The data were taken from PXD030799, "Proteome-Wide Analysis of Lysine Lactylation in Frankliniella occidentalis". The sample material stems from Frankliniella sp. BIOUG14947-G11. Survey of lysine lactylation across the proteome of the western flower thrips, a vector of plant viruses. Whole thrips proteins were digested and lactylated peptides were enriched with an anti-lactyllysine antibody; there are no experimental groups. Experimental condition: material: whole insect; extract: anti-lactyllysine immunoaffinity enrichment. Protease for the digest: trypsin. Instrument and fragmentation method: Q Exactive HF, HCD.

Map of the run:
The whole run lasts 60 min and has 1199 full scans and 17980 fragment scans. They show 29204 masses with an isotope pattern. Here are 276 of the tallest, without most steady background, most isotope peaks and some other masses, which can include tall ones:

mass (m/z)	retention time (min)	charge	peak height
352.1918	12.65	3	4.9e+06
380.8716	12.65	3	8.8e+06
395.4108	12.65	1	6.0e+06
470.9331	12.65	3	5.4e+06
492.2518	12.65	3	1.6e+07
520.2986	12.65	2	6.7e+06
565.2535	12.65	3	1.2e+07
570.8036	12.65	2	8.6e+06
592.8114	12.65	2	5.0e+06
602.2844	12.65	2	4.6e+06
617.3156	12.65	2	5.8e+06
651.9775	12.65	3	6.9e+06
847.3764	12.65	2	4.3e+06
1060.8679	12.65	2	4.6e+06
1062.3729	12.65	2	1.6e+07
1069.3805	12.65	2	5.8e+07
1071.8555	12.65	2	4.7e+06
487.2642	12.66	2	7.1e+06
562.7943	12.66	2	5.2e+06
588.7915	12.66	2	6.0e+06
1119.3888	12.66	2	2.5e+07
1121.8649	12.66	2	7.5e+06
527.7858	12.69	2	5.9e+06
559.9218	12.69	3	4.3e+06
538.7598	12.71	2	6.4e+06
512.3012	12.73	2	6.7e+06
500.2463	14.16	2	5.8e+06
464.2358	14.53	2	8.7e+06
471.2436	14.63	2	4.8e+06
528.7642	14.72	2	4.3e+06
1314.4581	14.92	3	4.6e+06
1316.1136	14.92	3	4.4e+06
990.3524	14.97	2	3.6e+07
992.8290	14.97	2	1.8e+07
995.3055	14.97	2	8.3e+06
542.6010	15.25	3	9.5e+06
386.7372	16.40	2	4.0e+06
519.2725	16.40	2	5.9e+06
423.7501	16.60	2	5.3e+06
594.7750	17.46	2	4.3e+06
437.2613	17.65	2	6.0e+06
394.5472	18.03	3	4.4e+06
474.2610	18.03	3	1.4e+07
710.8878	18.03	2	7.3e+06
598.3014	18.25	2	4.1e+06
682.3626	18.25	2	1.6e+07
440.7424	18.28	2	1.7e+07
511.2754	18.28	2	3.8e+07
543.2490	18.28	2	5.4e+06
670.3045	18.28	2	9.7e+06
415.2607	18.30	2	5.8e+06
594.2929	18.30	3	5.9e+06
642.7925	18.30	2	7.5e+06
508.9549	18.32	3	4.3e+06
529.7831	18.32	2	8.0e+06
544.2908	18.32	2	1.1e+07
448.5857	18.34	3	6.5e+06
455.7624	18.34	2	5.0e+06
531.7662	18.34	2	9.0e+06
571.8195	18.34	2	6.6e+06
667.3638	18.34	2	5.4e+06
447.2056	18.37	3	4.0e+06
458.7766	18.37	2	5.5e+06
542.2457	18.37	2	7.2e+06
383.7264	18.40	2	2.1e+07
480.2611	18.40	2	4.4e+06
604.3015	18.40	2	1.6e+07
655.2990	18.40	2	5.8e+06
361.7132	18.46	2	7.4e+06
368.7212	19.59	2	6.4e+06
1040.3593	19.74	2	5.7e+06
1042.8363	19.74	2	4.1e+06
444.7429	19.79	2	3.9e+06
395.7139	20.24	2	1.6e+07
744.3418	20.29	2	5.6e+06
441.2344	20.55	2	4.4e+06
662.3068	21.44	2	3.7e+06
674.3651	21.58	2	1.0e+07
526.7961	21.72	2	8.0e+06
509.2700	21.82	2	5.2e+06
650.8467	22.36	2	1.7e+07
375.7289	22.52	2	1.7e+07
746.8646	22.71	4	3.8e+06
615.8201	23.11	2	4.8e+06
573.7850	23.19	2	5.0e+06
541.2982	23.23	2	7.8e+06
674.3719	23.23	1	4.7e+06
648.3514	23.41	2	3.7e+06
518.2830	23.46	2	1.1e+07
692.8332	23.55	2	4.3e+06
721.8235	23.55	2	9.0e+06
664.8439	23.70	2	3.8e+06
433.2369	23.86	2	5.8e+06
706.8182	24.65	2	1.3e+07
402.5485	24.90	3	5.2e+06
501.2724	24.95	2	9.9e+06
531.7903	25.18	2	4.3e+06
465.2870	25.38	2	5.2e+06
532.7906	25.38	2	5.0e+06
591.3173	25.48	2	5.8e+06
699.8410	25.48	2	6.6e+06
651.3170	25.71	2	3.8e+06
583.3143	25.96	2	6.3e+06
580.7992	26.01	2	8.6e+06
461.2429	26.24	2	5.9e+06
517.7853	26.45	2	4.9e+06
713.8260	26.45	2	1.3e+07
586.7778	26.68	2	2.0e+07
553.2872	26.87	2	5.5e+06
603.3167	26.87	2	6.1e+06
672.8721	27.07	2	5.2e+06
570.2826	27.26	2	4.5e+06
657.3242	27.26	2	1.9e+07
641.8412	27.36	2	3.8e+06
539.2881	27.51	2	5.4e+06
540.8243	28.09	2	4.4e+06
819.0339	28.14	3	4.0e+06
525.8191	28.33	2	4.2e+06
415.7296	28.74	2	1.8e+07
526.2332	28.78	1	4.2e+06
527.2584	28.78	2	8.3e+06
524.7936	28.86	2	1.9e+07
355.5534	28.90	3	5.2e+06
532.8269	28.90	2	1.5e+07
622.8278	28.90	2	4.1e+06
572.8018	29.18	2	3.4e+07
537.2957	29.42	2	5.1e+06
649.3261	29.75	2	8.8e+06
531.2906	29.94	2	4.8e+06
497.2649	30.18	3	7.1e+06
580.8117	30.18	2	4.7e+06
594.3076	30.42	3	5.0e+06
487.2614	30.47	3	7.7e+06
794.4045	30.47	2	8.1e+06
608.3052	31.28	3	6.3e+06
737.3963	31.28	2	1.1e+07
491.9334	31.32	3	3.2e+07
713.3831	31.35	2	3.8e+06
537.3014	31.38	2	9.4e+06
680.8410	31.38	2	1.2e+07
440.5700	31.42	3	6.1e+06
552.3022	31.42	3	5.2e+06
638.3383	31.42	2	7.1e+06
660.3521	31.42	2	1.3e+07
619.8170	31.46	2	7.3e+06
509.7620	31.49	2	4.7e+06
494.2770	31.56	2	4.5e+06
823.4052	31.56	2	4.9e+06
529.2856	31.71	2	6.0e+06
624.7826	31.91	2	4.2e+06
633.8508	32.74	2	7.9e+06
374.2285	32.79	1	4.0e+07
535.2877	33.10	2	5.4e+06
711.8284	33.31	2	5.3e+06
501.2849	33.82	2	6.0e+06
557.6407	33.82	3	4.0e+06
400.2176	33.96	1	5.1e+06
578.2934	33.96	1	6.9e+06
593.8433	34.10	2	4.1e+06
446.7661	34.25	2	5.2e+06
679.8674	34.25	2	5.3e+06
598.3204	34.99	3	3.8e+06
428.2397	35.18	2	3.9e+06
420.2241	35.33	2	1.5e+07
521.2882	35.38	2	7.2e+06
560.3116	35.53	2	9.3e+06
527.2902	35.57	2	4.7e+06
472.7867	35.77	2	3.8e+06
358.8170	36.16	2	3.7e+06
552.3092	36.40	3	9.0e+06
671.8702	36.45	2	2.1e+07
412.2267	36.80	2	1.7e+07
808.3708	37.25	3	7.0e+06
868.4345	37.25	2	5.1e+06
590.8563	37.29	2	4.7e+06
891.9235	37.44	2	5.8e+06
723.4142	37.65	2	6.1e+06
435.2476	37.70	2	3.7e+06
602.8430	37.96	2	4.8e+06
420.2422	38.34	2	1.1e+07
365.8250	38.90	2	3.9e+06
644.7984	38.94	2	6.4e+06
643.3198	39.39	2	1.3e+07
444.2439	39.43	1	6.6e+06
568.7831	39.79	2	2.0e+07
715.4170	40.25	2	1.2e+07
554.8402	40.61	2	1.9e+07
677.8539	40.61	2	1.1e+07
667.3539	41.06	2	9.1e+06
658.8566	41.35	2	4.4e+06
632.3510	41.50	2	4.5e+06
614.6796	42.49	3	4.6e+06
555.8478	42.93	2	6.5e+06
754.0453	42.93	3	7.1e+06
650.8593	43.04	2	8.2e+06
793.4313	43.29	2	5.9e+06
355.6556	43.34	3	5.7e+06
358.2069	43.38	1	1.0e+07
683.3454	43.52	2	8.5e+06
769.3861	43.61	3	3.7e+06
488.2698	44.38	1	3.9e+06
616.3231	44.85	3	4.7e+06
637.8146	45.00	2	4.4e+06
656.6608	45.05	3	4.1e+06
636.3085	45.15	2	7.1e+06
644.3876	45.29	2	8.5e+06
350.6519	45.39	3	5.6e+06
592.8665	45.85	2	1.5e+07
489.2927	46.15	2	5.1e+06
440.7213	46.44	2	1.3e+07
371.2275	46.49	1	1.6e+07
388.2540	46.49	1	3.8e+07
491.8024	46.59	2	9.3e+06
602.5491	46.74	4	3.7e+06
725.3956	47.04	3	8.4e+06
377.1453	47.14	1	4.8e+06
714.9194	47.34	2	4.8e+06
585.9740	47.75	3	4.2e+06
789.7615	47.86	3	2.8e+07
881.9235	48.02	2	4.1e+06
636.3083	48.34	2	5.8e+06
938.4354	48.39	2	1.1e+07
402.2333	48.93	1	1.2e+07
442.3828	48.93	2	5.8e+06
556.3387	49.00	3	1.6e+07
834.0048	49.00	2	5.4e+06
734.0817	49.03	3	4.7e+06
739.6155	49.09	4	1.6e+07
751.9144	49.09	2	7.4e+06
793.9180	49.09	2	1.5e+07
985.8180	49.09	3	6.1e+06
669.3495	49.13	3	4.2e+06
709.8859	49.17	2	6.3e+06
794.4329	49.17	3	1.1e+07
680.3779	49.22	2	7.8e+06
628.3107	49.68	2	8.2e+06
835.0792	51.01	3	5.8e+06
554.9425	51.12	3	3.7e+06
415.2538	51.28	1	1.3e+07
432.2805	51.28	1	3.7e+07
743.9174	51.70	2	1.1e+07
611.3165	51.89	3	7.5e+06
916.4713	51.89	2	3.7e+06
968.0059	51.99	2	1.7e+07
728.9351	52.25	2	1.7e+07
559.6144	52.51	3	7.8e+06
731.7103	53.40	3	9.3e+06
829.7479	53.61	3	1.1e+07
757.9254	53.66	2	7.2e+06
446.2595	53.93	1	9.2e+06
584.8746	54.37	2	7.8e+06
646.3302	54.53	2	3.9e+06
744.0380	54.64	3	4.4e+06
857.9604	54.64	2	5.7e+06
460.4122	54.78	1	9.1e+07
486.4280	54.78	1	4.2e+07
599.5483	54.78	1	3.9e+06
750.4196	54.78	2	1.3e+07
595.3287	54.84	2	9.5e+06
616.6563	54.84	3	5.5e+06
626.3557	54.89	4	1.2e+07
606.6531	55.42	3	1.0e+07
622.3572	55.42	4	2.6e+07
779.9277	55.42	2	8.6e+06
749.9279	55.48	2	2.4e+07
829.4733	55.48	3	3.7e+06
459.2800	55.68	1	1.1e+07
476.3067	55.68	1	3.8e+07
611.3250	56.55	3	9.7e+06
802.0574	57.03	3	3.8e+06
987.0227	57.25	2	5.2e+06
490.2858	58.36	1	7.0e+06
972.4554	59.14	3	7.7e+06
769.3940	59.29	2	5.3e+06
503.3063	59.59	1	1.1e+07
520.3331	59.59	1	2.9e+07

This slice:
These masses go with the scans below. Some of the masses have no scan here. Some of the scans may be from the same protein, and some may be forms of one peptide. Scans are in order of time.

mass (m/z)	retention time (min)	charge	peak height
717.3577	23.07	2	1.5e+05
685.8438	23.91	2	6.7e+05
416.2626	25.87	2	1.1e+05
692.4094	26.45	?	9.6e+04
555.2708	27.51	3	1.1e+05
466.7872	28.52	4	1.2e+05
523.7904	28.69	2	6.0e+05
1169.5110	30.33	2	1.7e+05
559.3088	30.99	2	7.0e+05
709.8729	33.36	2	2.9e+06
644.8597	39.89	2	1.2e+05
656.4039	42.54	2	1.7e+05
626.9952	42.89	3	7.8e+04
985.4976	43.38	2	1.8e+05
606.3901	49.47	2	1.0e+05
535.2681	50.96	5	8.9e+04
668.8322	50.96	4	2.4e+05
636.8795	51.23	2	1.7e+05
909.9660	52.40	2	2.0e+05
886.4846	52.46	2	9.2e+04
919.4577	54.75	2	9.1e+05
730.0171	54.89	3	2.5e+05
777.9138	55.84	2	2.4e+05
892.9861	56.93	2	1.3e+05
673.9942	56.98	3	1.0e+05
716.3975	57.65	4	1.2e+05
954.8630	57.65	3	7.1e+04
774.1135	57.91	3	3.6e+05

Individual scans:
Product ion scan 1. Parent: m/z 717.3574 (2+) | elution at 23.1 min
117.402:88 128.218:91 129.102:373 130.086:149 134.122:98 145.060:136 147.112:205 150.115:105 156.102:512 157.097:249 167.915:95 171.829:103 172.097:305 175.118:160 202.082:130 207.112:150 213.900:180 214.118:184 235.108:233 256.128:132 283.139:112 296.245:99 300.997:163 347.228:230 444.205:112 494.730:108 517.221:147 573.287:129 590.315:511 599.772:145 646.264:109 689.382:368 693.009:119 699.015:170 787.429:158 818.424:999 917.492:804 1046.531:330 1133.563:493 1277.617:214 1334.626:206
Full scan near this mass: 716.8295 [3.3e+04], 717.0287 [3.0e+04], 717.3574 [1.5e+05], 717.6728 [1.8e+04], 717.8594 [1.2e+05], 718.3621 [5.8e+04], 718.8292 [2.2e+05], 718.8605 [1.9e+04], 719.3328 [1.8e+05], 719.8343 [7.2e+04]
Peak labels:
| m/z | ion |
|---|---|
| 147.112 | y1 |
| 347.228 | y2 |
| 590.315 | y4 |
| 689.382 | y5 |
| 818.424 | y6 |
| 917.492 | y7 |
| 1046.531 | y8 |
| 1133.563 | y9 |
| 1277.617 | y11 |
| 157.097 | b2 |
| 214.118 | b3 |
| 517.221 | b6 |
| 130.086 | y1-NH3 |
| 573.287 | y4-NH3 |
| 283.139 | b4-H2O |
| 129.102 | a2 |
| 145.060 | int. GS |
| 202.082 | int. GGS |
| 444.205 | int. NEK[Lactyl] |
Top hit: VGGSSEVEVNEK[Lactyl]K, probable

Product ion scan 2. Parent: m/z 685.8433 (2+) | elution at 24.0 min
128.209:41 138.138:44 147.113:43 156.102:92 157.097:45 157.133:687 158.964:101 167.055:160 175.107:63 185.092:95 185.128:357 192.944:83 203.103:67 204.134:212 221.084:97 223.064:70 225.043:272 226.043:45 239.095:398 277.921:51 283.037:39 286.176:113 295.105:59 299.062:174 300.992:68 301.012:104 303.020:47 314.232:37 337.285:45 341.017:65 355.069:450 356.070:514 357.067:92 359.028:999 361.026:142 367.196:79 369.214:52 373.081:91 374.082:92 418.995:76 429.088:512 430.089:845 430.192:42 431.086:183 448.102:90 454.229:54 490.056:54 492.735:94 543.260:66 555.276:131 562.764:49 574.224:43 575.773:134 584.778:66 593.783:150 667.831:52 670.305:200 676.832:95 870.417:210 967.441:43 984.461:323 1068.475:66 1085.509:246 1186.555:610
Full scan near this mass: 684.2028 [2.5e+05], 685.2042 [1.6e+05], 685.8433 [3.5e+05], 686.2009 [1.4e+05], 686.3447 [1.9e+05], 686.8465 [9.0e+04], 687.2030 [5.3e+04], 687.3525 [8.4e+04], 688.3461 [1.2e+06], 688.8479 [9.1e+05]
Peak labels:
| m/z | ion |
|---|---|
| 147.113 | y1 |
| 204.134 | y2 |
| 367.196 | y3 |
| 454.229 | y4 |
| 555.276 | y5 |
| 670.305 | y6 |
| 870.417 | y7 |
| 984.461 | y8 |
| 492.735 | y8 2+ |
| 1085.509 | y9 |
| 543.260 | y9 2+ |
| 1186.555 | y10 |
| 593.783 | y10 2+ |
| 185.128 | b2 |
| 286.176 | b3 |
| 967.441 | y8-NH3 |
| 1068.475 | y9-NH3 |
| 584.778 | y10-H2O 2+ |
| 369.214 | b4-H2O |
| 157.133 | a2 |
| 676.832 | prec-H2O 2+ |
| 430.192 | int. NK[Lactyl]D |
Top hit: AITTNK[Lactyl]DTSYGK, probable

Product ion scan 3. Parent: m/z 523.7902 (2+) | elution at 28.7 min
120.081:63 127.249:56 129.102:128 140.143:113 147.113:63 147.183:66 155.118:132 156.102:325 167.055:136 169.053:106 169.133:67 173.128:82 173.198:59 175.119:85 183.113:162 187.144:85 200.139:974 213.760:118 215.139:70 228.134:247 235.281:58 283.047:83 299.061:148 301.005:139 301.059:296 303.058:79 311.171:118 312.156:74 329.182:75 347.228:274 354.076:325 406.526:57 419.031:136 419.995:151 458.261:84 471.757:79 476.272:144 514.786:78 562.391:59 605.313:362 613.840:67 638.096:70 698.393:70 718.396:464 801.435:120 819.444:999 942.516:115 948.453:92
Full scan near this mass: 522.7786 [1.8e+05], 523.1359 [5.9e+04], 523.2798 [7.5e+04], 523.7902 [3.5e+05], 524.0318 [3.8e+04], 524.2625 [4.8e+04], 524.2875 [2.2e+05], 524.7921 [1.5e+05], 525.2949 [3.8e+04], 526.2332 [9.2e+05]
Peak labels:
| m/z | ion |
|---|---|
| 147.113 | y1 |
| 347.228 | y2 |
| 476.272 | y3 |
| 605.313 | y4 |
| 718.396 | y5 |
| 819.444 | y6 |
| 228.134 | b2 |
| 329.182 | b3 |
| 129.102 | y1-H2O |
| 458.261 | y3-H2O |
| 801.435 | y6-H2O |
| 311.171 | b3-H2O |
| 312.156 | b3-NH3 |
| 200.139 | a2 |
| 514.786 | prec-H2O 2+ |
| 187.144 | int. LT-CO |
| 215.139 | int. LT |
Top hit: NLTLEEK[Lactyl]K, likely

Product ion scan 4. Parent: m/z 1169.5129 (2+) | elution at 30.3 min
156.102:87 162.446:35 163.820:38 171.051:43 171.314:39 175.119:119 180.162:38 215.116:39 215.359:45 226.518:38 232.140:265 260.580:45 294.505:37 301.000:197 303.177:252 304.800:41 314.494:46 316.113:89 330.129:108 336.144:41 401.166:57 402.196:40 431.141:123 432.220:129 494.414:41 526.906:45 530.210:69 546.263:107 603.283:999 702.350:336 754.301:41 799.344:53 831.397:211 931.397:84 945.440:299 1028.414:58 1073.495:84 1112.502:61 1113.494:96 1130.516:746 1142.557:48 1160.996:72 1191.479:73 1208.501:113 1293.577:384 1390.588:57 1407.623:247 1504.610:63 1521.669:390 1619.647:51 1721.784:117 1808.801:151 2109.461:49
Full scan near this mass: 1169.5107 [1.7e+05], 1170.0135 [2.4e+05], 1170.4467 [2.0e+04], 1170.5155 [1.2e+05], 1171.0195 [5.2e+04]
Peak labels:
| m/z | ion |
|---|---|
| 175.119 | y1 |
| 232.140 | y2 |
| 303.177 | y3 |
| 432.220 | y4 |
| 546.263 | y5 |
| 603.283 | y6 |
| 702.350 | y7 |
| 831.397 | y8 |
| 945.440 | y9 |
| 1073.495 | y10 |
| 1130.516 | y11 |
| 1293.577 | y12 |
| 1407.623 | y13 |
| 1521.669 | y14 |
| 1721.784 | y15 |
| 1808.801 | y16 |
| 330.129 | b3 |
| 401.166 | b4 |
| 530.210 | b5 |
| 931.397 | b8 |
| 1208.501 | b10 |
| 215.116 | y2-NH3 |
| 1112.502 | y11-H2O |
| 1113.494 | y11-NH3 |
| 1390.588 | y13-NH3 |
| 799.344 | b7-H2O |
| 1028.414 | b9-NH3 |
| 1191.479 | b10-NH3 |
| 1619.647 | b14-NH3 |
| 1160.996 | prec-NH3 2+ |
| 316.113 | int. DAE |
| 402.196 | int. SK[Lactyl]N |
| 431.141 | int. DDAE |
Top hit: VDDAESK[Lactyl]NNYGQNEVGNEAGR, probable

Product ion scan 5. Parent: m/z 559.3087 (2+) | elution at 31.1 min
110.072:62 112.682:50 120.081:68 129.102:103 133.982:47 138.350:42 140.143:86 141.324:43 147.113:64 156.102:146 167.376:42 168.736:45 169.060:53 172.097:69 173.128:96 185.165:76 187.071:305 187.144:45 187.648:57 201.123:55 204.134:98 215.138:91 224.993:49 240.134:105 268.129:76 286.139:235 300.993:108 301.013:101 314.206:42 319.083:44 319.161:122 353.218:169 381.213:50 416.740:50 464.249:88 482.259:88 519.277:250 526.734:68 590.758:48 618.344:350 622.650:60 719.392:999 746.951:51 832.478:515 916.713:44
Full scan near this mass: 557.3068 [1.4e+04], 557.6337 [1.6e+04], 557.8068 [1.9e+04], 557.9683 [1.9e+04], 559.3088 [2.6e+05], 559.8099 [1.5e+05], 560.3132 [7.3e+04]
Peak labels:
| m/z | ion |
|---|---|
| 147.113 | y1 |
| 204.134 | y2 |
| 319.161 | y3 |
| 519.277 | y4 |
| 618.344 | y5 |
| 719.392 | y6 |
| 832.478 | y7 |
| 416.740 | y7 2+ |
| 187.071 | b2 |
| 286.139 | b3 |
| 129.102 | y1-H2O |
| 169.060 | b2-H2O |
| 268.129 | b3-H2O |
| 381.213 | b4-H2O |
| 482.259 | b5-H2O |
| 173.128 | int. TV-CO |
| 187.144 | int. IT-CO |
| 201.123 | int. TV |
| 215.138 | int. IT |
| 314.206 | int. VIT |
Top hit: EGVITVK[Lactyl]DGK, probable

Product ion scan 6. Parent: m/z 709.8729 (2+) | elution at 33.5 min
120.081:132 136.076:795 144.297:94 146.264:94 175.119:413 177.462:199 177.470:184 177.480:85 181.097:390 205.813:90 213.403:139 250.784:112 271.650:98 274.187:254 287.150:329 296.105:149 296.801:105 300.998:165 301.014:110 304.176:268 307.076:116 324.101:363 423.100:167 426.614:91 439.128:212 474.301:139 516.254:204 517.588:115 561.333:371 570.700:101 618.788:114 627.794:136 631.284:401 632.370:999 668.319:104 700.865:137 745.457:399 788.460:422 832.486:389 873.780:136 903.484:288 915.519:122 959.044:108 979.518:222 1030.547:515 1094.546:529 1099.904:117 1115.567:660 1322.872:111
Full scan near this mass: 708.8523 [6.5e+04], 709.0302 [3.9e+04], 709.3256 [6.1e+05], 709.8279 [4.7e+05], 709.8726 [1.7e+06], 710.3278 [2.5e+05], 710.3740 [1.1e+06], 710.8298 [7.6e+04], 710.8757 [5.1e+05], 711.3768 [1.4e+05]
Peak labels:
| m/z | ion |
|---|---|
| 175.119 | y1 |
| 788.460 | y7 |
| 903.484 | y8 |
| 1115.567 | y10 |
| 304.176 | b2 |
| 516.254 | b4 |
| 631.284 | b5 |
| 287.150 | b2-NH3 |
| 700.865 | prec-H2O 2+ |
| 120.081 | imm(F) |
Top hit: FRPDDAASK[Lactyl]ALR, possible

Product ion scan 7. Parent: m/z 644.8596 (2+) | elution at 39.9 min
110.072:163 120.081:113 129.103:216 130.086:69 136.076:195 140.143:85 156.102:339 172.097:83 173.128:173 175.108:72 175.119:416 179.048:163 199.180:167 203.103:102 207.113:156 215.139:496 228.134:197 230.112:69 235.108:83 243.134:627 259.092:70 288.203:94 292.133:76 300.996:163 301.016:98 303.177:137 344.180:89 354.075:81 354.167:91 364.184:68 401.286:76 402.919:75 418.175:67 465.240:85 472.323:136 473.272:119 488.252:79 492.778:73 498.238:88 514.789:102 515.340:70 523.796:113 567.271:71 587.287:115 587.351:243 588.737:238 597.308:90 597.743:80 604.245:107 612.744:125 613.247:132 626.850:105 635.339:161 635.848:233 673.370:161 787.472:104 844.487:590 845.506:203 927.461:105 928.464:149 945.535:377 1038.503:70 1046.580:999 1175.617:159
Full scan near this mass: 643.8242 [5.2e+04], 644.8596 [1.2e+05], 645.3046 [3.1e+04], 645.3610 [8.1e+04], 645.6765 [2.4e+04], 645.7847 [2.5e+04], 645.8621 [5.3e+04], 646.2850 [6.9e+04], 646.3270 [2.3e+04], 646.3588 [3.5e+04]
Peak labels:
| m/z | ion |
|---|---|
| 175.119 | y1 |
| 288.203 | y2 |
| 401.286 | y3 |
| 472.323 | y4 |
| 587.351 | y5 |
| 787.472 | y6 |
| 844.487 | y7 |
| 945.535 | y8 |
| 473.272 | y8 2+ |
| 1046.580 | y9 |
| 523.796 | y9 2+ |
| 1175.617 | y10 |
| 243.134 | b2 |
| 344.180 | b3 |
| 514.789 | y9-H2O 2+ |
| 215.139 | a2 |
| 635.848 | prec-H2O 2+ |
| 175.108 | int. TT-CO |
| 203.103 | int. TT |
Top hit: IETTGK[Lactyl]DAILR, probable

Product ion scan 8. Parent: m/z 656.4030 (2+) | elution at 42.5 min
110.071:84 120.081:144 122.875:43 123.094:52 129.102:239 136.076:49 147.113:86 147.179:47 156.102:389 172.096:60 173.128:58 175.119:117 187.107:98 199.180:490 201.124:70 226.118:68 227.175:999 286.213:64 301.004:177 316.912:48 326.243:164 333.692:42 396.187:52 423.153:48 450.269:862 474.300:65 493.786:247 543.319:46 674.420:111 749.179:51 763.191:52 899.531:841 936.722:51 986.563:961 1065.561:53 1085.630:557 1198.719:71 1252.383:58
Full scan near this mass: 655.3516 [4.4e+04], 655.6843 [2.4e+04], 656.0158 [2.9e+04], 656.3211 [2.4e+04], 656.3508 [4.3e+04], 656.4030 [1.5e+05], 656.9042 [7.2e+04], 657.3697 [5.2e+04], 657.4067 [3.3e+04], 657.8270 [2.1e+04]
Peak labels:
| m/z | ion |
|---|---|
| 175.119 | y1 |
| 474.300 | y4 |
| 674.420 | y5 |
| 899.531 | y7 |
| 450.269 | y7 2+ |
| 986.563 | y8 |
| 493.786 | y8 2+ |
| 1085.630 | y9 |
| 543.319 | y9 2+ |
| 1198.719 | y10 |
| 227.175 | b2 |
| 326.243 | b3 |
| 199.180 | a2 |
| 173.128 | int. VT-CO |
| 187.107 | int. VS |
| 201.124 | int. VT |
| 226.118 | int. PQ |
Top hit: ILVSPQK[Lactyl]VTVR, probable

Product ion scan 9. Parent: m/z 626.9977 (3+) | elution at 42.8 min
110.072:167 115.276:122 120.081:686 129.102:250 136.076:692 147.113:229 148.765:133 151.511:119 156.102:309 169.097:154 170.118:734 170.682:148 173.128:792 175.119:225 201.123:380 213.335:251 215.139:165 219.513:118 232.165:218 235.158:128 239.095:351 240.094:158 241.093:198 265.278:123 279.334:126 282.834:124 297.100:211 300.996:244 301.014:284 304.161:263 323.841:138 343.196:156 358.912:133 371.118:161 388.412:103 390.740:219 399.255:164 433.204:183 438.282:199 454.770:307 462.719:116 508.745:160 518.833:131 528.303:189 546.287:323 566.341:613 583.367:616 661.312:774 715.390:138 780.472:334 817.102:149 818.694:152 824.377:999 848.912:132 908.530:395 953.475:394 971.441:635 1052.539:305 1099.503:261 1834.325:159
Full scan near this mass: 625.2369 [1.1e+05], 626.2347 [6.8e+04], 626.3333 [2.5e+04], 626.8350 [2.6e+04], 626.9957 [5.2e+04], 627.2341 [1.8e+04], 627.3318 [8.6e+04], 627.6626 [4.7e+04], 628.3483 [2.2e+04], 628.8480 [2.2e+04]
Peak labels:
| m/z | ion |
|---|---|
| 175.119 | y1 |
| 304.161 | y2 |
| 433.204 | y3 |
| 546.287 | y4 |
| 661.312 | y5 |
| 824.377 | y6 |
| 971.441 | y7 |
| 1099.503 | y8 |
| 438.282 | b4 |
| 566.341 | b5 |
| 780.472 | b6 |
| 390.740 | b6 2+ |
| 908.530 | b7 |
| 454.770 | b7 2+ |
| 528.303 | b8 2+ |
| 169.097 | int. PA |
| 343.196 | int. QK[hydroxyisobutyryl] |
| 120.081 | imm(F) |
| 136.076 | imm(Y) |
Top hit: RPAIQK[hydroxyisobutyryl]QFYDIEER, probable

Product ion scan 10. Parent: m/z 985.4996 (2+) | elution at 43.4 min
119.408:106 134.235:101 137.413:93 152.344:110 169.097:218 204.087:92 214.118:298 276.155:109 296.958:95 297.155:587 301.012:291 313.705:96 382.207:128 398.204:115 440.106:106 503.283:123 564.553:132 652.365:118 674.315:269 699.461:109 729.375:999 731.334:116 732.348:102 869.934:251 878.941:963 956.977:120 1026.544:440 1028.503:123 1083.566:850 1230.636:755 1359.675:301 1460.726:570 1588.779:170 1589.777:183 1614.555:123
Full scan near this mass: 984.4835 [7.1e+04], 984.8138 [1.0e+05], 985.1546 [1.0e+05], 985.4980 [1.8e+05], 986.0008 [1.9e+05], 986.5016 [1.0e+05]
Peak labels:
| m/z | ion |
|---|---|
| 276.155 | y2 |
| 503.283 | y4 |
| 729.375 | y6 |
| 1026.544 | y8 |
| 1083.566 | y9 |
| 1230.636 | y10 |
| 1359.675 | y11 |
| 1460.726 | y12 |
| 1588.779 | y13 |
| 878.941 | y15 2+ |
| 214.118 | b2 |
| 382.207 | b4 |
| 869.934 | y15-H2O 2+ |
| 169.097 | int. PA |
| 297.155 | int. PAQ |
| 398.204 | int. PAQT |
| 674.315 | int. PAQTEF |
| 1589.777 | y13 iso1 |
Top hit: VNPAQTEFGPK[Lactyl]PENLEK, probable

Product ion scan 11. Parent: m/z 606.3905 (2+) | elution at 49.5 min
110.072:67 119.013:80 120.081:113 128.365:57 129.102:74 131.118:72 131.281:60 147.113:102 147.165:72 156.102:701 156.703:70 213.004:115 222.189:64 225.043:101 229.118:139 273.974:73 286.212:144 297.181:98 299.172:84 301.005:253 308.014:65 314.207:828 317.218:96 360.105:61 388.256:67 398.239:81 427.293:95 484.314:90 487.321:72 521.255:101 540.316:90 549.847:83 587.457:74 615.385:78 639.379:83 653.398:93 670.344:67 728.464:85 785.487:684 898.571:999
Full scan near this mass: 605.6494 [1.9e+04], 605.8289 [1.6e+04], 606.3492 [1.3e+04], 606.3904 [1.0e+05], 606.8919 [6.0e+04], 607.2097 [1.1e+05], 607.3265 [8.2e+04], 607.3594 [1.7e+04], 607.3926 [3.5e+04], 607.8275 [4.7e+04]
Peak labels:
| m/z | ion |
|---|---|
| 147.113 | y1 |
| 317.218 | y3 |
| 388.256 | y4 |
| 487.321 | y5 |
| 615.385 | y6 |
| 728.464 | y7 |
| 785.487 | y8 |
| 898.571 | y9 |
| 549.847 | y10 2+ |
| 314.207 | b2 |
| 427.293 | b3 |
| 484.314 | b4 |
| 129.102 | y1-H2O |
| 297.181 | b2-NH3 |
| 286.212 | a2 |
| 299.172 | int. GLQ |
| 398.239 | int. GLQV |
Top hit: LK[Lactyl]IGLQVAAVK, probable

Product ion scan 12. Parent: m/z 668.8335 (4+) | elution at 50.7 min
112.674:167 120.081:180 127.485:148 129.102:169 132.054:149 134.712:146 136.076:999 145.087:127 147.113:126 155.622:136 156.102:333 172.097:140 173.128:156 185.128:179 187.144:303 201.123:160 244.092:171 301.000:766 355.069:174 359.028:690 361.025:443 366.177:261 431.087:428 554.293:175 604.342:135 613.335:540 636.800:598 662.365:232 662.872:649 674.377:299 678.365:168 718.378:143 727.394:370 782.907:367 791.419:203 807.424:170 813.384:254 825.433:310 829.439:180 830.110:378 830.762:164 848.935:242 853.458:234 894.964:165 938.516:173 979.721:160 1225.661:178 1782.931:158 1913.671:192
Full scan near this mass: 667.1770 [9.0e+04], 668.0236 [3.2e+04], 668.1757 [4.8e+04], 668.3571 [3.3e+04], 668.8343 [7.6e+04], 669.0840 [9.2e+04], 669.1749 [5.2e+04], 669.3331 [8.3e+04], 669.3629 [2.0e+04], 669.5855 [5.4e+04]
Peak labels:
| m/z | ion |
|---|---|
| 147.113 | y1 |
| 678.365 | y5 |
| 825.433 | y6 |
| 938.516 | y7 |
| 1225.661 | y10 |
| 613.335 | y10 2+ |
| 662.872 | y11 2+ |
| 727.394 | y12 2+ |
| 791.419 | y13 2+ |
| 848.935 | y14 2+ |
| 366.177 | b3 |
| 813.384 | b7 |
| 129.102 | y1-H2O |
| 718.378 | y12-H2O 2+ |
| 782.907 | y13-NH3 2+ |
| 201.123 | a2 |
| 244.092 | int. DQ |
| 120.081 | imm(F) |
| 136.076 | imm(Y) |
Top hit: VEHVFSNYDQEVSSILFHHK[Lactyl]GK, probable

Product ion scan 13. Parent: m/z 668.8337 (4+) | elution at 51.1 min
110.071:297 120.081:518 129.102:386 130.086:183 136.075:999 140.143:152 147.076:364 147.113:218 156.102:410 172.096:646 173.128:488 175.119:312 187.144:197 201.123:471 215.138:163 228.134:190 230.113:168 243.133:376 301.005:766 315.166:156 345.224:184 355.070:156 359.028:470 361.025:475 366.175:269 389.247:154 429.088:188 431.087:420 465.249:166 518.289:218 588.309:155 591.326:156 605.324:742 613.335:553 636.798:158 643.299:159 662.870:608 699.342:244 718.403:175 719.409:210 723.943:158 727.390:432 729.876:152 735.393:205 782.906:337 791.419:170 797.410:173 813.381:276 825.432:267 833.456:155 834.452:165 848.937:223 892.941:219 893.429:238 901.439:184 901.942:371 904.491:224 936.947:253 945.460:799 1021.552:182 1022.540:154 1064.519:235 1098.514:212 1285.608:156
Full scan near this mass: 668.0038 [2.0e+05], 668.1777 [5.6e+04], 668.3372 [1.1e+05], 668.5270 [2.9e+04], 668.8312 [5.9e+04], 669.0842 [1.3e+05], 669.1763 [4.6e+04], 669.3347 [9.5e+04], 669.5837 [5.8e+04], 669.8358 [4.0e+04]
The same precursor as scan 12 and at about the same time. The peaks in common include scan 12's b7, y1, y6, y10 2+, y11 2+, y12 2+, y13 2+ and y14 2+.
Peak labels:
| m/z | ion |
|---|---|
| 147.113 | y1 |
| 825.432 | y6 |
| 613.335 | y10 2+ |
| 662.870 | y11 2+ |
| 727.390 | y12 2+ |
| 791.419 | y13 2+ |
| 848.937 | y14 2+ |
| 366.175 | b3 |
| 699.342 | b6 |
| 813.381 | b7 |
| 129.102 | y1-H2O |
| 130.086 | y1-NH3 |
| 782.906 | y13-NH3 2+ |
| 201.123 | a2 |
| 110.071 | imm(H) |
| 120.081 | imm(F) |
| 136.075 | imm(Y) |
Top hit: VEHVFSNYDQEVSSILFHHK[Lactyl]GK, likely

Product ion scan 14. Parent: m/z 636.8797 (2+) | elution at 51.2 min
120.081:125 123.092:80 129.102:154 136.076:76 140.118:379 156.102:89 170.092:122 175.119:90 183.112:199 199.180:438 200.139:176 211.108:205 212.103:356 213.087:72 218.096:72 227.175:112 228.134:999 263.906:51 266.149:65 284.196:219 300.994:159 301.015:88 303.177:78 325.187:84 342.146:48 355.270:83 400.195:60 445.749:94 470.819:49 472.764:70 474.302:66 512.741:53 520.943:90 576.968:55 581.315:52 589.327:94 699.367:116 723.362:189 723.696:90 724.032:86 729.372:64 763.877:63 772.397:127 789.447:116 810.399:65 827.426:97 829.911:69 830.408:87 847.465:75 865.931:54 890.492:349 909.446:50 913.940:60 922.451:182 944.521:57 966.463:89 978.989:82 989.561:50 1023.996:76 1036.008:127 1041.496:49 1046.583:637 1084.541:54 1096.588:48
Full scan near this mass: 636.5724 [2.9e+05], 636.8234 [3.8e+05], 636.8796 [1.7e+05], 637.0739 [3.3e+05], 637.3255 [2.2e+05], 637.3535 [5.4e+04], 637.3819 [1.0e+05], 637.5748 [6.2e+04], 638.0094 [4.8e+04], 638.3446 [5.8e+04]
Peak labels:
| m/z | ion |
|---|---|
| 175.119 | y1 |
| 474.302 | y4 |
| 589.327 | y5 |
| 789.447 | y6 |
| 890.492 | y7 |
| 445.749 | y7 2+ |
| 989.561 | y8 |
| 1046.583 | y9 |
| 227.175 | b2 |
| 284.196 | b3 |
| 199.180 | a2 |
Top hit: LLGVTK[Lactyl]DSVLR, probable

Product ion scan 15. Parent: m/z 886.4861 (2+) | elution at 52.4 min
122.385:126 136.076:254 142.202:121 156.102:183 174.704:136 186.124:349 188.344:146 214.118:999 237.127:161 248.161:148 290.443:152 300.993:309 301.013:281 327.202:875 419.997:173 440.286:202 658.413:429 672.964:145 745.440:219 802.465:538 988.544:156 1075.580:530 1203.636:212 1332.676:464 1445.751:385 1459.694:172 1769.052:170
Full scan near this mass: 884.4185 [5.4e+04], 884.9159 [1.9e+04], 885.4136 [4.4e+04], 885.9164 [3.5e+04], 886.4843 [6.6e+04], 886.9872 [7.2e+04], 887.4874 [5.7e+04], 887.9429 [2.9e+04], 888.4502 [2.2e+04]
Peak labels:
| m/z | ion |
|---|---|
| 248.161 | y2 |
| 658.413 | y5 |
| 745.440 | y6 |
| 802.465 | y7 |
| 988.544 | y8 |
| 1075.580 | y9 |
| 1203.636 | y10 |
| 1332.676 | y11 |
| 1445.751 | y12 |
| 214.118 | b2 |
| 327.202 | b3 |
| 440.286 | b4 |
| 186.124 | a2 |
Top hit: NVILEQSWGSPK[Lactyl]ITK, probable

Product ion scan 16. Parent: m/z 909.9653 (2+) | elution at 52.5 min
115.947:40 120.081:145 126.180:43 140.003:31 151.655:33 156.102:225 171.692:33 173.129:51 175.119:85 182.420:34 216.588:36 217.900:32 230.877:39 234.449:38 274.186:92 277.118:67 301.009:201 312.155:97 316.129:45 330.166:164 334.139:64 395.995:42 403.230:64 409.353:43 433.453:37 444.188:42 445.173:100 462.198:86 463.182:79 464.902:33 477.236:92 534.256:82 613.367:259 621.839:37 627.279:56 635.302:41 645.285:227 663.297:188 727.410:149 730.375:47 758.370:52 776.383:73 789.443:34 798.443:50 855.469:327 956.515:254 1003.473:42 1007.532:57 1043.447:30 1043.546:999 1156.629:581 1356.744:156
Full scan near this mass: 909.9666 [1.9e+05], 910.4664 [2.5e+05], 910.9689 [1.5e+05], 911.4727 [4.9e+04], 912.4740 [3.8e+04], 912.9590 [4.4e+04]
Peak labels:
| m/z | ion |
|---|---|
| 175.119 | y1 |
| 274.186 | y2 |
| 403.230 | y3 |
| 613.367 | y5 |
| 727.410 | y6 |
| 798.443 | y7 |
| 855.469 | y8 |
| 956.515 | y9 |
| 1043.546 | y10 |
| 1156.629 | y11 |
| 1356.744 | y12 |
| 334.139 | b3 |
| 463.182 | b4 |
| 663.297 | b5 |
| 776.383 | b6 |
| 316.129 | b3-H2O |
| 445.173 | b4-H2O |
| 645.285 | b5-H2O |
| 758.370 | b6-H2O |
| 1003.473 | b9-H2O |
| 635.302 | a5 |
| 277.118 | int. FE |
| 312.155 | int. EK[Lactyl]-H2O |
| 330.166 | int. EK[Lactyl] |
| 477.236 | int. FEK[Lactyl] |
| 534.256 | int. GFEK[Lactyl] |
| 120.081 | imm(F) |
Top hit: EGFEK[Lactyl]ISTGANPIEVR, probable

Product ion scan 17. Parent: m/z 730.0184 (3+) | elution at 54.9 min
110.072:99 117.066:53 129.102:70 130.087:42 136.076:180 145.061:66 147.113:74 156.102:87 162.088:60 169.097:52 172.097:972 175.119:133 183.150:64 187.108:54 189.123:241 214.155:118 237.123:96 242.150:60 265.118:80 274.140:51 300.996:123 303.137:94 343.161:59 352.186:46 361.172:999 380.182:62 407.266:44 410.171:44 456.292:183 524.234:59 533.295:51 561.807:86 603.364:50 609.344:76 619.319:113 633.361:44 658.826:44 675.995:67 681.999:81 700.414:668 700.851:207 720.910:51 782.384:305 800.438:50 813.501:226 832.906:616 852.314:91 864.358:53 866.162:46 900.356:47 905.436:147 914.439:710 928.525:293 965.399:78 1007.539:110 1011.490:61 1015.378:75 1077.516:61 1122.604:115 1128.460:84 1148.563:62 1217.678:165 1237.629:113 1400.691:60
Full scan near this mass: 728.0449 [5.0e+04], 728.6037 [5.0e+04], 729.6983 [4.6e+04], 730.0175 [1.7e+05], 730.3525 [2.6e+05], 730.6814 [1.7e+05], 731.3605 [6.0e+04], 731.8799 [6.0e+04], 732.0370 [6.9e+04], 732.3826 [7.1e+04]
Peak labels:
| m/z | ion |
|---|---|
| 175.119 | y1 |
| 456.292 | y4 |
| 603.364 | y5 |
| 700.414 | y6 |
| 813.501 | y7 |
| 928.525 | y8 |
| 533.295 | y9 2+ |
| 1122.604 | y10 |
| 561.807 | y10 2+ |
| 1237.629 | y11 |
| 619.319 | y11 2+ |
| 1400.691 | y12 |
| 700.851 | y12 2+ |
| 782.384 | y13 2+ |
| 832.906 | y14 2+ |
| 914.439 | y15 2+ |
| 145.061 | b2 |
| 905.436 | y15-H2O 2+ |
| 117.066 | a2 |
| 169.097 | int. PA |
| 237.123 | int. YT-CO |
| 265.118 | int. YT |
| 110.072 | imm(H) |
| 136.076 | imm(Y) |
Top hit: SGK[hydroxyisobutyryl]YTYYDGHDLPFPAIR isolated at M+2, probable

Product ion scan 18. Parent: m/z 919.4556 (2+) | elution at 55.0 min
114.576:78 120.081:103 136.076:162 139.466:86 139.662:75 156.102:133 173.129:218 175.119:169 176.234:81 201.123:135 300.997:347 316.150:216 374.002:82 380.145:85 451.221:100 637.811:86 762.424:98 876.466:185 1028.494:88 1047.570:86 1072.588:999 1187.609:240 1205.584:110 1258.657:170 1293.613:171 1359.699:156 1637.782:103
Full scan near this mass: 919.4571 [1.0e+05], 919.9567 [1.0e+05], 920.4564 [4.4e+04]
Peak labels:
| m/z | ion |
|---|---|
| 175.119 | y1 |
| 762.424 | y7 |
| 876.466 | y8 |
| 1072.588 | y10 |
| 1187.609 | y11 |
| 1258.657 | y12 |
| 1359.699 | y13 |
| 1637.782 | y15 |
| 201.123 | b2 |
| 316.150 | b3 |
| 173.129 | a2 |
| 380.145 | int. DYT |
| 120.081 | imm(F) |
| 136.076 | imm(Y) |
Top hit: TVDYTADPVNGFNAVVR, confident

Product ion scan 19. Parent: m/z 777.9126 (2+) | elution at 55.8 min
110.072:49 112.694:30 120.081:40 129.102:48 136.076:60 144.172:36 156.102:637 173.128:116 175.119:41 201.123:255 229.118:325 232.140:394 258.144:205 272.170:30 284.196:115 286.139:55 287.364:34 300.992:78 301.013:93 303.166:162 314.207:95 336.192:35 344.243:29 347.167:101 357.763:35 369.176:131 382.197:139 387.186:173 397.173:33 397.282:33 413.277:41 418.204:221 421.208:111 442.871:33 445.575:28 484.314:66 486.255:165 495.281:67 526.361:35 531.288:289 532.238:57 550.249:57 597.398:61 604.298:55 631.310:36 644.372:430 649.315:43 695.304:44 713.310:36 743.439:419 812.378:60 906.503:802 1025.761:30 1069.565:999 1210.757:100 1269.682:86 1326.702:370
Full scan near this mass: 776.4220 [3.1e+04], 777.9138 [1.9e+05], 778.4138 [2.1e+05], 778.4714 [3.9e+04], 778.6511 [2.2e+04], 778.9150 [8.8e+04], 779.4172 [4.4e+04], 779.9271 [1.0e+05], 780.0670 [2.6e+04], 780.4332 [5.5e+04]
Peak labels:
| m/z | ion |
|---|---|
| 175.119 | y1 |
| 232.140 | y2 |
| 347.167 | y3 |
| 418.204 | y4 |
| 531.288 | y5 |
| 644.372 | y6 |
| 743.439 | y7 |
| 906.503 | y8 |
| 1069.565 | y9 |
| 1269.682 | y10 |
| 1326.702 | y11 |
| 229.118 | b2 |
| 286.139 | b3 |
| 486.255 | b4 |
| 649.315 | b5 |
| 812.378 | b6 |
| 631.310 | b5-H2O |
| 201.123 | a2 |
| 258.144 | a3 |
| 369.176 | int. EGK[Lactyl]-H2O |
| 387.186 | int. EGK[Lactyl] |
| 397.282 | int. VLLA |
| 421.208 | int. GK[Lactyl]Y |
| 550.249 | int. EGK[Lactyl]Y |
| 136.076 | imm(Y) |
Top hit: VEGK[Lactyl]YYVLLADGR, probable

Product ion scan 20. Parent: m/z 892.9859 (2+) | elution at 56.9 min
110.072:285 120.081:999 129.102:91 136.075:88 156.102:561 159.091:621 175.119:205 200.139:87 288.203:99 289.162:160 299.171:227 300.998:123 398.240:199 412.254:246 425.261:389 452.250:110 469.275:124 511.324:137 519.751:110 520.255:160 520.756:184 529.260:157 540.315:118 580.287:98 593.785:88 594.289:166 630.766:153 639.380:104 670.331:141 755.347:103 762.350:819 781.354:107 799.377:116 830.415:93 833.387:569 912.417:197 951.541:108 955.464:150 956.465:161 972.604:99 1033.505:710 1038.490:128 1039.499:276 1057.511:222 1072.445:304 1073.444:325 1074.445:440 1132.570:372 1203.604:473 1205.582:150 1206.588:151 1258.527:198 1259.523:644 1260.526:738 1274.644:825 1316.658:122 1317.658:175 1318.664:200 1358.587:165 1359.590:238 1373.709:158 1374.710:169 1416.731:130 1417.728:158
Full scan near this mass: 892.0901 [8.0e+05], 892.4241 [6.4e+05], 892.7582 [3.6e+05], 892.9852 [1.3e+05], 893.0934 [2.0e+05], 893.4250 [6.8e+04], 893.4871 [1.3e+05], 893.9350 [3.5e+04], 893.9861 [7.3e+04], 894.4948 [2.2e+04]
Peak labels:
| m/z | ion |
|---|---|
| 175.119 | y1 |
| 289.162 | y2 |
| 762.350 | y7 |
| 833.387 | y8 |
| 1033.505 | y9 |
| 1132.570 | y10 |
| 1203.604 | y11 |
| 1274.644 | y12 |
| 1373.709 | y13 |
| 412.254 | b4 |
| 511.324 | b5 |
| 593.785 | y11-NH3 2+ |
| 299.171 | int. GLQ |
| 398.240 | int. GLQV |
| 120.081 | imm(F) |
| 1374.710 | y13 iso1 |
Top hit: IGLQVAAVK[Lactyl]APGFGDNR, probable

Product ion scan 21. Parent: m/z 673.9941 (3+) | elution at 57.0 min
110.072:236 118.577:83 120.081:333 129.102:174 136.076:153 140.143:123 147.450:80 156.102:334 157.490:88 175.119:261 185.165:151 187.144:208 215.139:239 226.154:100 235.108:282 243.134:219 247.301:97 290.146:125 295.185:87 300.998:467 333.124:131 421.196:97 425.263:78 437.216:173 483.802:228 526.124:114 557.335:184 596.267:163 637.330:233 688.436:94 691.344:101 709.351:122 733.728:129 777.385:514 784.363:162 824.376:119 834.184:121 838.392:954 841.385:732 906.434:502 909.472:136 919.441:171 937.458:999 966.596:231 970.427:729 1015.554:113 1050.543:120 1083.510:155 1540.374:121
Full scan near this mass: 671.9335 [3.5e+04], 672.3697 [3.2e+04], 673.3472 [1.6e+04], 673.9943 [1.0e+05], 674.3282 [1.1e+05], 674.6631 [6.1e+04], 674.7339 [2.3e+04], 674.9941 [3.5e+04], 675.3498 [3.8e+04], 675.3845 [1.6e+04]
Peak labels:
| m/z | ion |
|---|---|
| 175.119 | y1 |
| 290.146 | y2 |
| 437.216 | y3 |
| 637.330 | y4 |
| 784.363 | y5 |
| 841.385 | y6 |
| 421.196 | y6 2+ |
| 970.427 | y7 |
| 1083.510 | y8 |
| 777.385 | y12 2+ |
| 215.139 | b2 |
| 596.267 | b5 |
| 709.351 | b6 |
| 838.392 | b7 |
| 937.458 | b8 |
| 1050.543 | b9 |
| 906.434 | y7-CH4SO |
| 691.344 | b6-H2O |
| 919.441 | b8-H2O |
| 187.144 | a2 |
| 909.472 | a8 |
| 243.134 | int. EL |
| 110.072 | imm(H) |
| 120.081 | imm(F) |
Top hit: TLHDELEVIEGM[Oxidation]K[Lactyl]FDR, probable

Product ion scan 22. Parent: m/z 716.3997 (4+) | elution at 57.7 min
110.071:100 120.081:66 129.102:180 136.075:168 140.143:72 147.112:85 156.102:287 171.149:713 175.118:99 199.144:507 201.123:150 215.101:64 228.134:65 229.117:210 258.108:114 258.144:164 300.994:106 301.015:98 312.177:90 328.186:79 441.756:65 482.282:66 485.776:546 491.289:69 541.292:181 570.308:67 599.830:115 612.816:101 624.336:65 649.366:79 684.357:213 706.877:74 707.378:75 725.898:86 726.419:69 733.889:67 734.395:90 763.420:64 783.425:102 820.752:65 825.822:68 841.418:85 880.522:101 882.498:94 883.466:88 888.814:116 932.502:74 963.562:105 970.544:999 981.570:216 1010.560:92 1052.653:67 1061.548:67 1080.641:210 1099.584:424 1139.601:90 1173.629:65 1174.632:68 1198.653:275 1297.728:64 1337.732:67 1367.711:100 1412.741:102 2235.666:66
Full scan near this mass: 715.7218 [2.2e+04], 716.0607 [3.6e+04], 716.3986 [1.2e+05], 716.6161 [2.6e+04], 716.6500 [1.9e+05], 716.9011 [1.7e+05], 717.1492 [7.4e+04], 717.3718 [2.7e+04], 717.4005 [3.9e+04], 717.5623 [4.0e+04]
Peak labels:
| m/z | ion |
|---|---|
| 175.118 | y1 |
| 312.177 | y2 |
| 726.419 | y5 |
| 970.544 | y7 |
| 485.776 | y7 2+ |
| 1099.584 | y8 |
| 1198.653 | y9 |
| 599.830 | y9 2+ |
| 1297.728 | y10 |
| 649.366 | y10 2+ |
| 1412.741 | y11 |
| 706.877 | y11 2+ |
| 763.420 | y12 2+ |
| 888.814 | y22 3+ |
| 199.144 | b2 |
| 880.522 | b8 |
| 981.570 | b9 |
| 491.289 | b9 2+ |
| 1080.641 | b10 |
| 1337.732 | b12 |
| 783.425 | b14 2+ |
| 882.498 | b16 2+ |
| 541.292 | y8-H2O 2+ |
| 932.502 | y15-H2O 2+ |
| 963.562 | b9-H2O |
| 482.282 | b9-H2O 2+ |
| 171.149 | a2 |
| 201.123 | int. TV |
| 215.101 | int. DV |
| 228.134 | int. VQ |
| 229.117 | int. ID |
| 258.108 | int. QE |
| 328.186 | int. IDV |
| 110.071 | imm(H) |
| 120.081 | imm(F) |
| 707.378 | y11 2+ iso1 |
Top hit: VVVSRPIETVQEIDVVEPFTK[Lactyl]IHR, probable

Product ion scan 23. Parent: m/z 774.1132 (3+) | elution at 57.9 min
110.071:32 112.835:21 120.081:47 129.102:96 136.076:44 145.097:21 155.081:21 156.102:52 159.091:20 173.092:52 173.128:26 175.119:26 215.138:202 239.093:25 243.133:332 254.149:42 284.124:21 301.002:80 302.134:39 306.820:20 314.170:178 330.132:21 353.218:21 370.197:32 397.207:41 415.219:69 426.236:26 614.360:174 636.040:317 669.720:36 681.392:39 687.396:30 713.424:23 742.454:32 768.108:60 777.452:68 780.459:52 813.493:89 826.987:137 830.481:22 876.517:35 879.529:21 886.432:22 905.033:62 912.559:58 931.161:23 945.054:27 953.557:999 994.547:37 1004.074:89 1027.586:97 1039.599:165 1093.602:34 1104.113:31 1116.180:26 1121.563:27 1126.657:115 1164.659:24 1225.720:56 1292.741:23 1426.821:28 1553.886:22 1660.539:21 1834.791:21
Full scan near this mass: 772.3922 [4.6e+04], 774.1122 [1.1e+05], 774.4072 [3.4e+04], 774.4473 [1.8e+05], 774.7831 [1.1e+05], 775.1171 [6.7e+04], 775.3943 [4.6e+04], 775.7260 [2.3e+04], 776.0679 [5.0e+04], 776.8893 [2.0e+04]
Peak labels:
| m/z | ion |
|---|---|
| 175.119 | y1 |
| 614.360 | y6 |
| 742.454 | y7 |
| 813.493 | y8 |
| 912.559 | y9 |
| 1027.586 | y10 |
| 1126.657 | y11 |
| 1225.720 | y12 |
| 713.424 | y13 2+ |
| 1553.886 | y14 |
| 777.452 | y14 2+ |
| 826.987 | y15 2+ |
| 876.517 | y16 2+ |
| 905.033 | y17 2+ |
| 953.557 | y18 2+ |
| 1004.074 | y19 2+ |
| 669.720 | y19 3+ |
| 1039.599 | y20 2+ |
| 1104.113 | y21 2+ |
| 243.133 | b2 |
| 314.170 | b3 |
| 415.219 | b4 |
| 397.207 | b4-H2O |
| 215.138 | a2 |
| 768.108 | prec-H2O 3+ |
| 145.097 | int. AT-CO |
| 155.081 | int. PG |
| 173.092 | int. AT |
| 254.149 | int. PGV |
| 284.124 | int. EAT-H2O |
| 302.134 | int. EAT |
| 353.218 | int. PGVV |
| 681.392 | int. PGVVQK[Lactyl] |
Top hit: IEATPGVVQK[Lactyl]VVDVAKPAVATR, probable

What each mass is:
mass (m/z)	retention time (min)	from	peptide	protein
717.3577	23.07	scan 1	VGGSSEVEVNEK[Lactyl]K	hsp60
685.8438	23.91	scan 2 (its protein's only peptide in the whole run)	AITTNK[Lactyl]DTSYGK	3-hydroxyisobutyryl-CoA hydrolase, mitochondrial (A0A6J1TC67) (rests on one peptide)
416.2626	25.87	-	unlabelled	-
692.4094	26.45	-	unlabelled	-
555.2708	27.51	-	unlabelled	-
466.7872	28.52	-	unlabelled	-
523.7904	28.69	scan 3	NLTLEEK[Lactyl]K (uncertain)	Cytochrome c oxidase subunit 4 (A0A6J1S1U7), if the peptide is right
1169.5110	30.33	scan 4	VDDAESK[Lactyl]NNYGQNEVGNEAGR	Uncharacterized protein LOC127749122 (A0A9C6WUT2)
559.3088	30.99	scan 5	EGVITVK[Lactyl]DGK	hsp60
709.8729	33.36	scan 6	FRPDDAASK[Lactyl]ALR (only a guess)	Cytochrome c oxidase subunit 4 (A0A6J1S1U7), if the peptide is right
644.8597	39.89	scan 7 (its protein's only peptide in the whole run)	IETTGK[Lactyl]DAILR	Extracellular superoxide dismutase [Cu-Zn] (A0A8F9RZL4) (rests on one peptide)
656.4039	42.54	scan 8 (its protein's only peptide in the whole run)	ILVSPQK[Lactyl]VTVR	2-amino-3-ketobutyrate coenzyme A ligase, mitochondrial (A0A6J1SRL5) (rests on one peptide)
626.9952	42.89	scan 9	RPAIQK[hydroxyisobutyryl]QFYDIEER	Circadian locomoter output cycles protein kaput-like (A0A9C6XWF6)
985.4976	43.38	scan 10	VNPAQTEFGPK[Lactyl]PENLEK	Uncharacterized protein LOC113204493 (A0A6J1S2L2)
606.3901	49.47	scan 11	LK[Lactyl]IGLQVAAVK	hsp60
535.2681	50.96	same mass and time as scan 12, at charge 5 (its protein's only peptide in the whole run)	VEHVFSNYDQEVSSILFHHK[Lactyl]GK	F-box only protein 44 isoform X1 (A0A6J1T264) (rests on one peptide)
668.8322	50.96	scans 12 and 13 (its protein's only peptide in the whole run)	VEHVFSNYDQEVSSILFHHK[Lactyl]GK	F-box only protein 44 isoform X1 (A0A6J1T264) (rests on one peptide)
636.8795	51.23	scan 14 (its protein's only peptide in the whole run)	LLGVTK[Lactyl]DSVLR	Talin-1 isoform X1 (A0A9C6TYZ4) (rests on one peptide)
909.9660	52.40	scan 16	EGFEK[Lactyl]ISTGANPIEVR	hsp60
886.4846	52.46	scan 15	NVILEQSWGSPK[Lactyl]ITK	hsp60
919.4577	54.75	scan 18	TVDYTADPVNGFNAVVR	Cuticle protein (A0AAE1HSX0)
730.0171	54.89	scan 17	SGK[hydroxyisobutyryl]YTYYDGHDLPFPAIR isolated at M+2	Cytochrome c oxidase subunit 4 (A0A6J1S1U7)
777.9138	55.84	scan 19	VEGK[Lactyl]YYVLLADGR	Uncharacterized protein LOC127749122 (A0A9C6WUT2)
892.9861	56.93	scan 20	IGLQVAAVK[Lactyl]APGFGDNR	hsp60
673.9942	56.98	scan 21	TLHDELEVIEGM[Oxidation]K[Lactyl]FDR	hsp60
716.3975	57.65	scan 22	VVVSRPIETVQEIDVVEPFTK[Lactyl]IHR	Circadian locomoter output cycles protein kaput-like (A0A9C6XWF6)
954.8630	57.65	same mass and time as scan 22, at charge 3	VVVSRPIETVQEIDVVEPFTK[Lactyl]IHR	Circadian locomoter output cycles protein kaput-like (A0A9C6XWF6)
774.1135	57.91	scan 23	IEATPGVVQK[Lactyl]VVDVAKPAVATR	Circadian locomoter output cycles protein kaput-like (A0A9C6XWF6)

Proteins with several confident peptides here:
- Scans 1, 5, 11, 15, 16, 20 and 21: 7 peptides of Heat shock protein 60 (hsp60, I6ZGD4, Frankliniella occidentalis). These scans cover residues 57-71, 122-137, 192-217, 287-305 and 402-414 of its 575 residues.
- Scans 4 and 19: 2 peptides of Uncharacterized protein LOC127749122 (LOC127749122, A0A9C6WUT2, Frankliniella occidentalis). These scans cover residues 40-73 of its 95 residues.
- Scans 9, 22 and 23: 3 peptides of Circadian locomoter output cycles protein kaput-like (LOC113214214, A0A9C6XWF6, Frankliniella occidentalis). These scans cover residues 114-135, 141-154 and 442-465 of its 502 residues.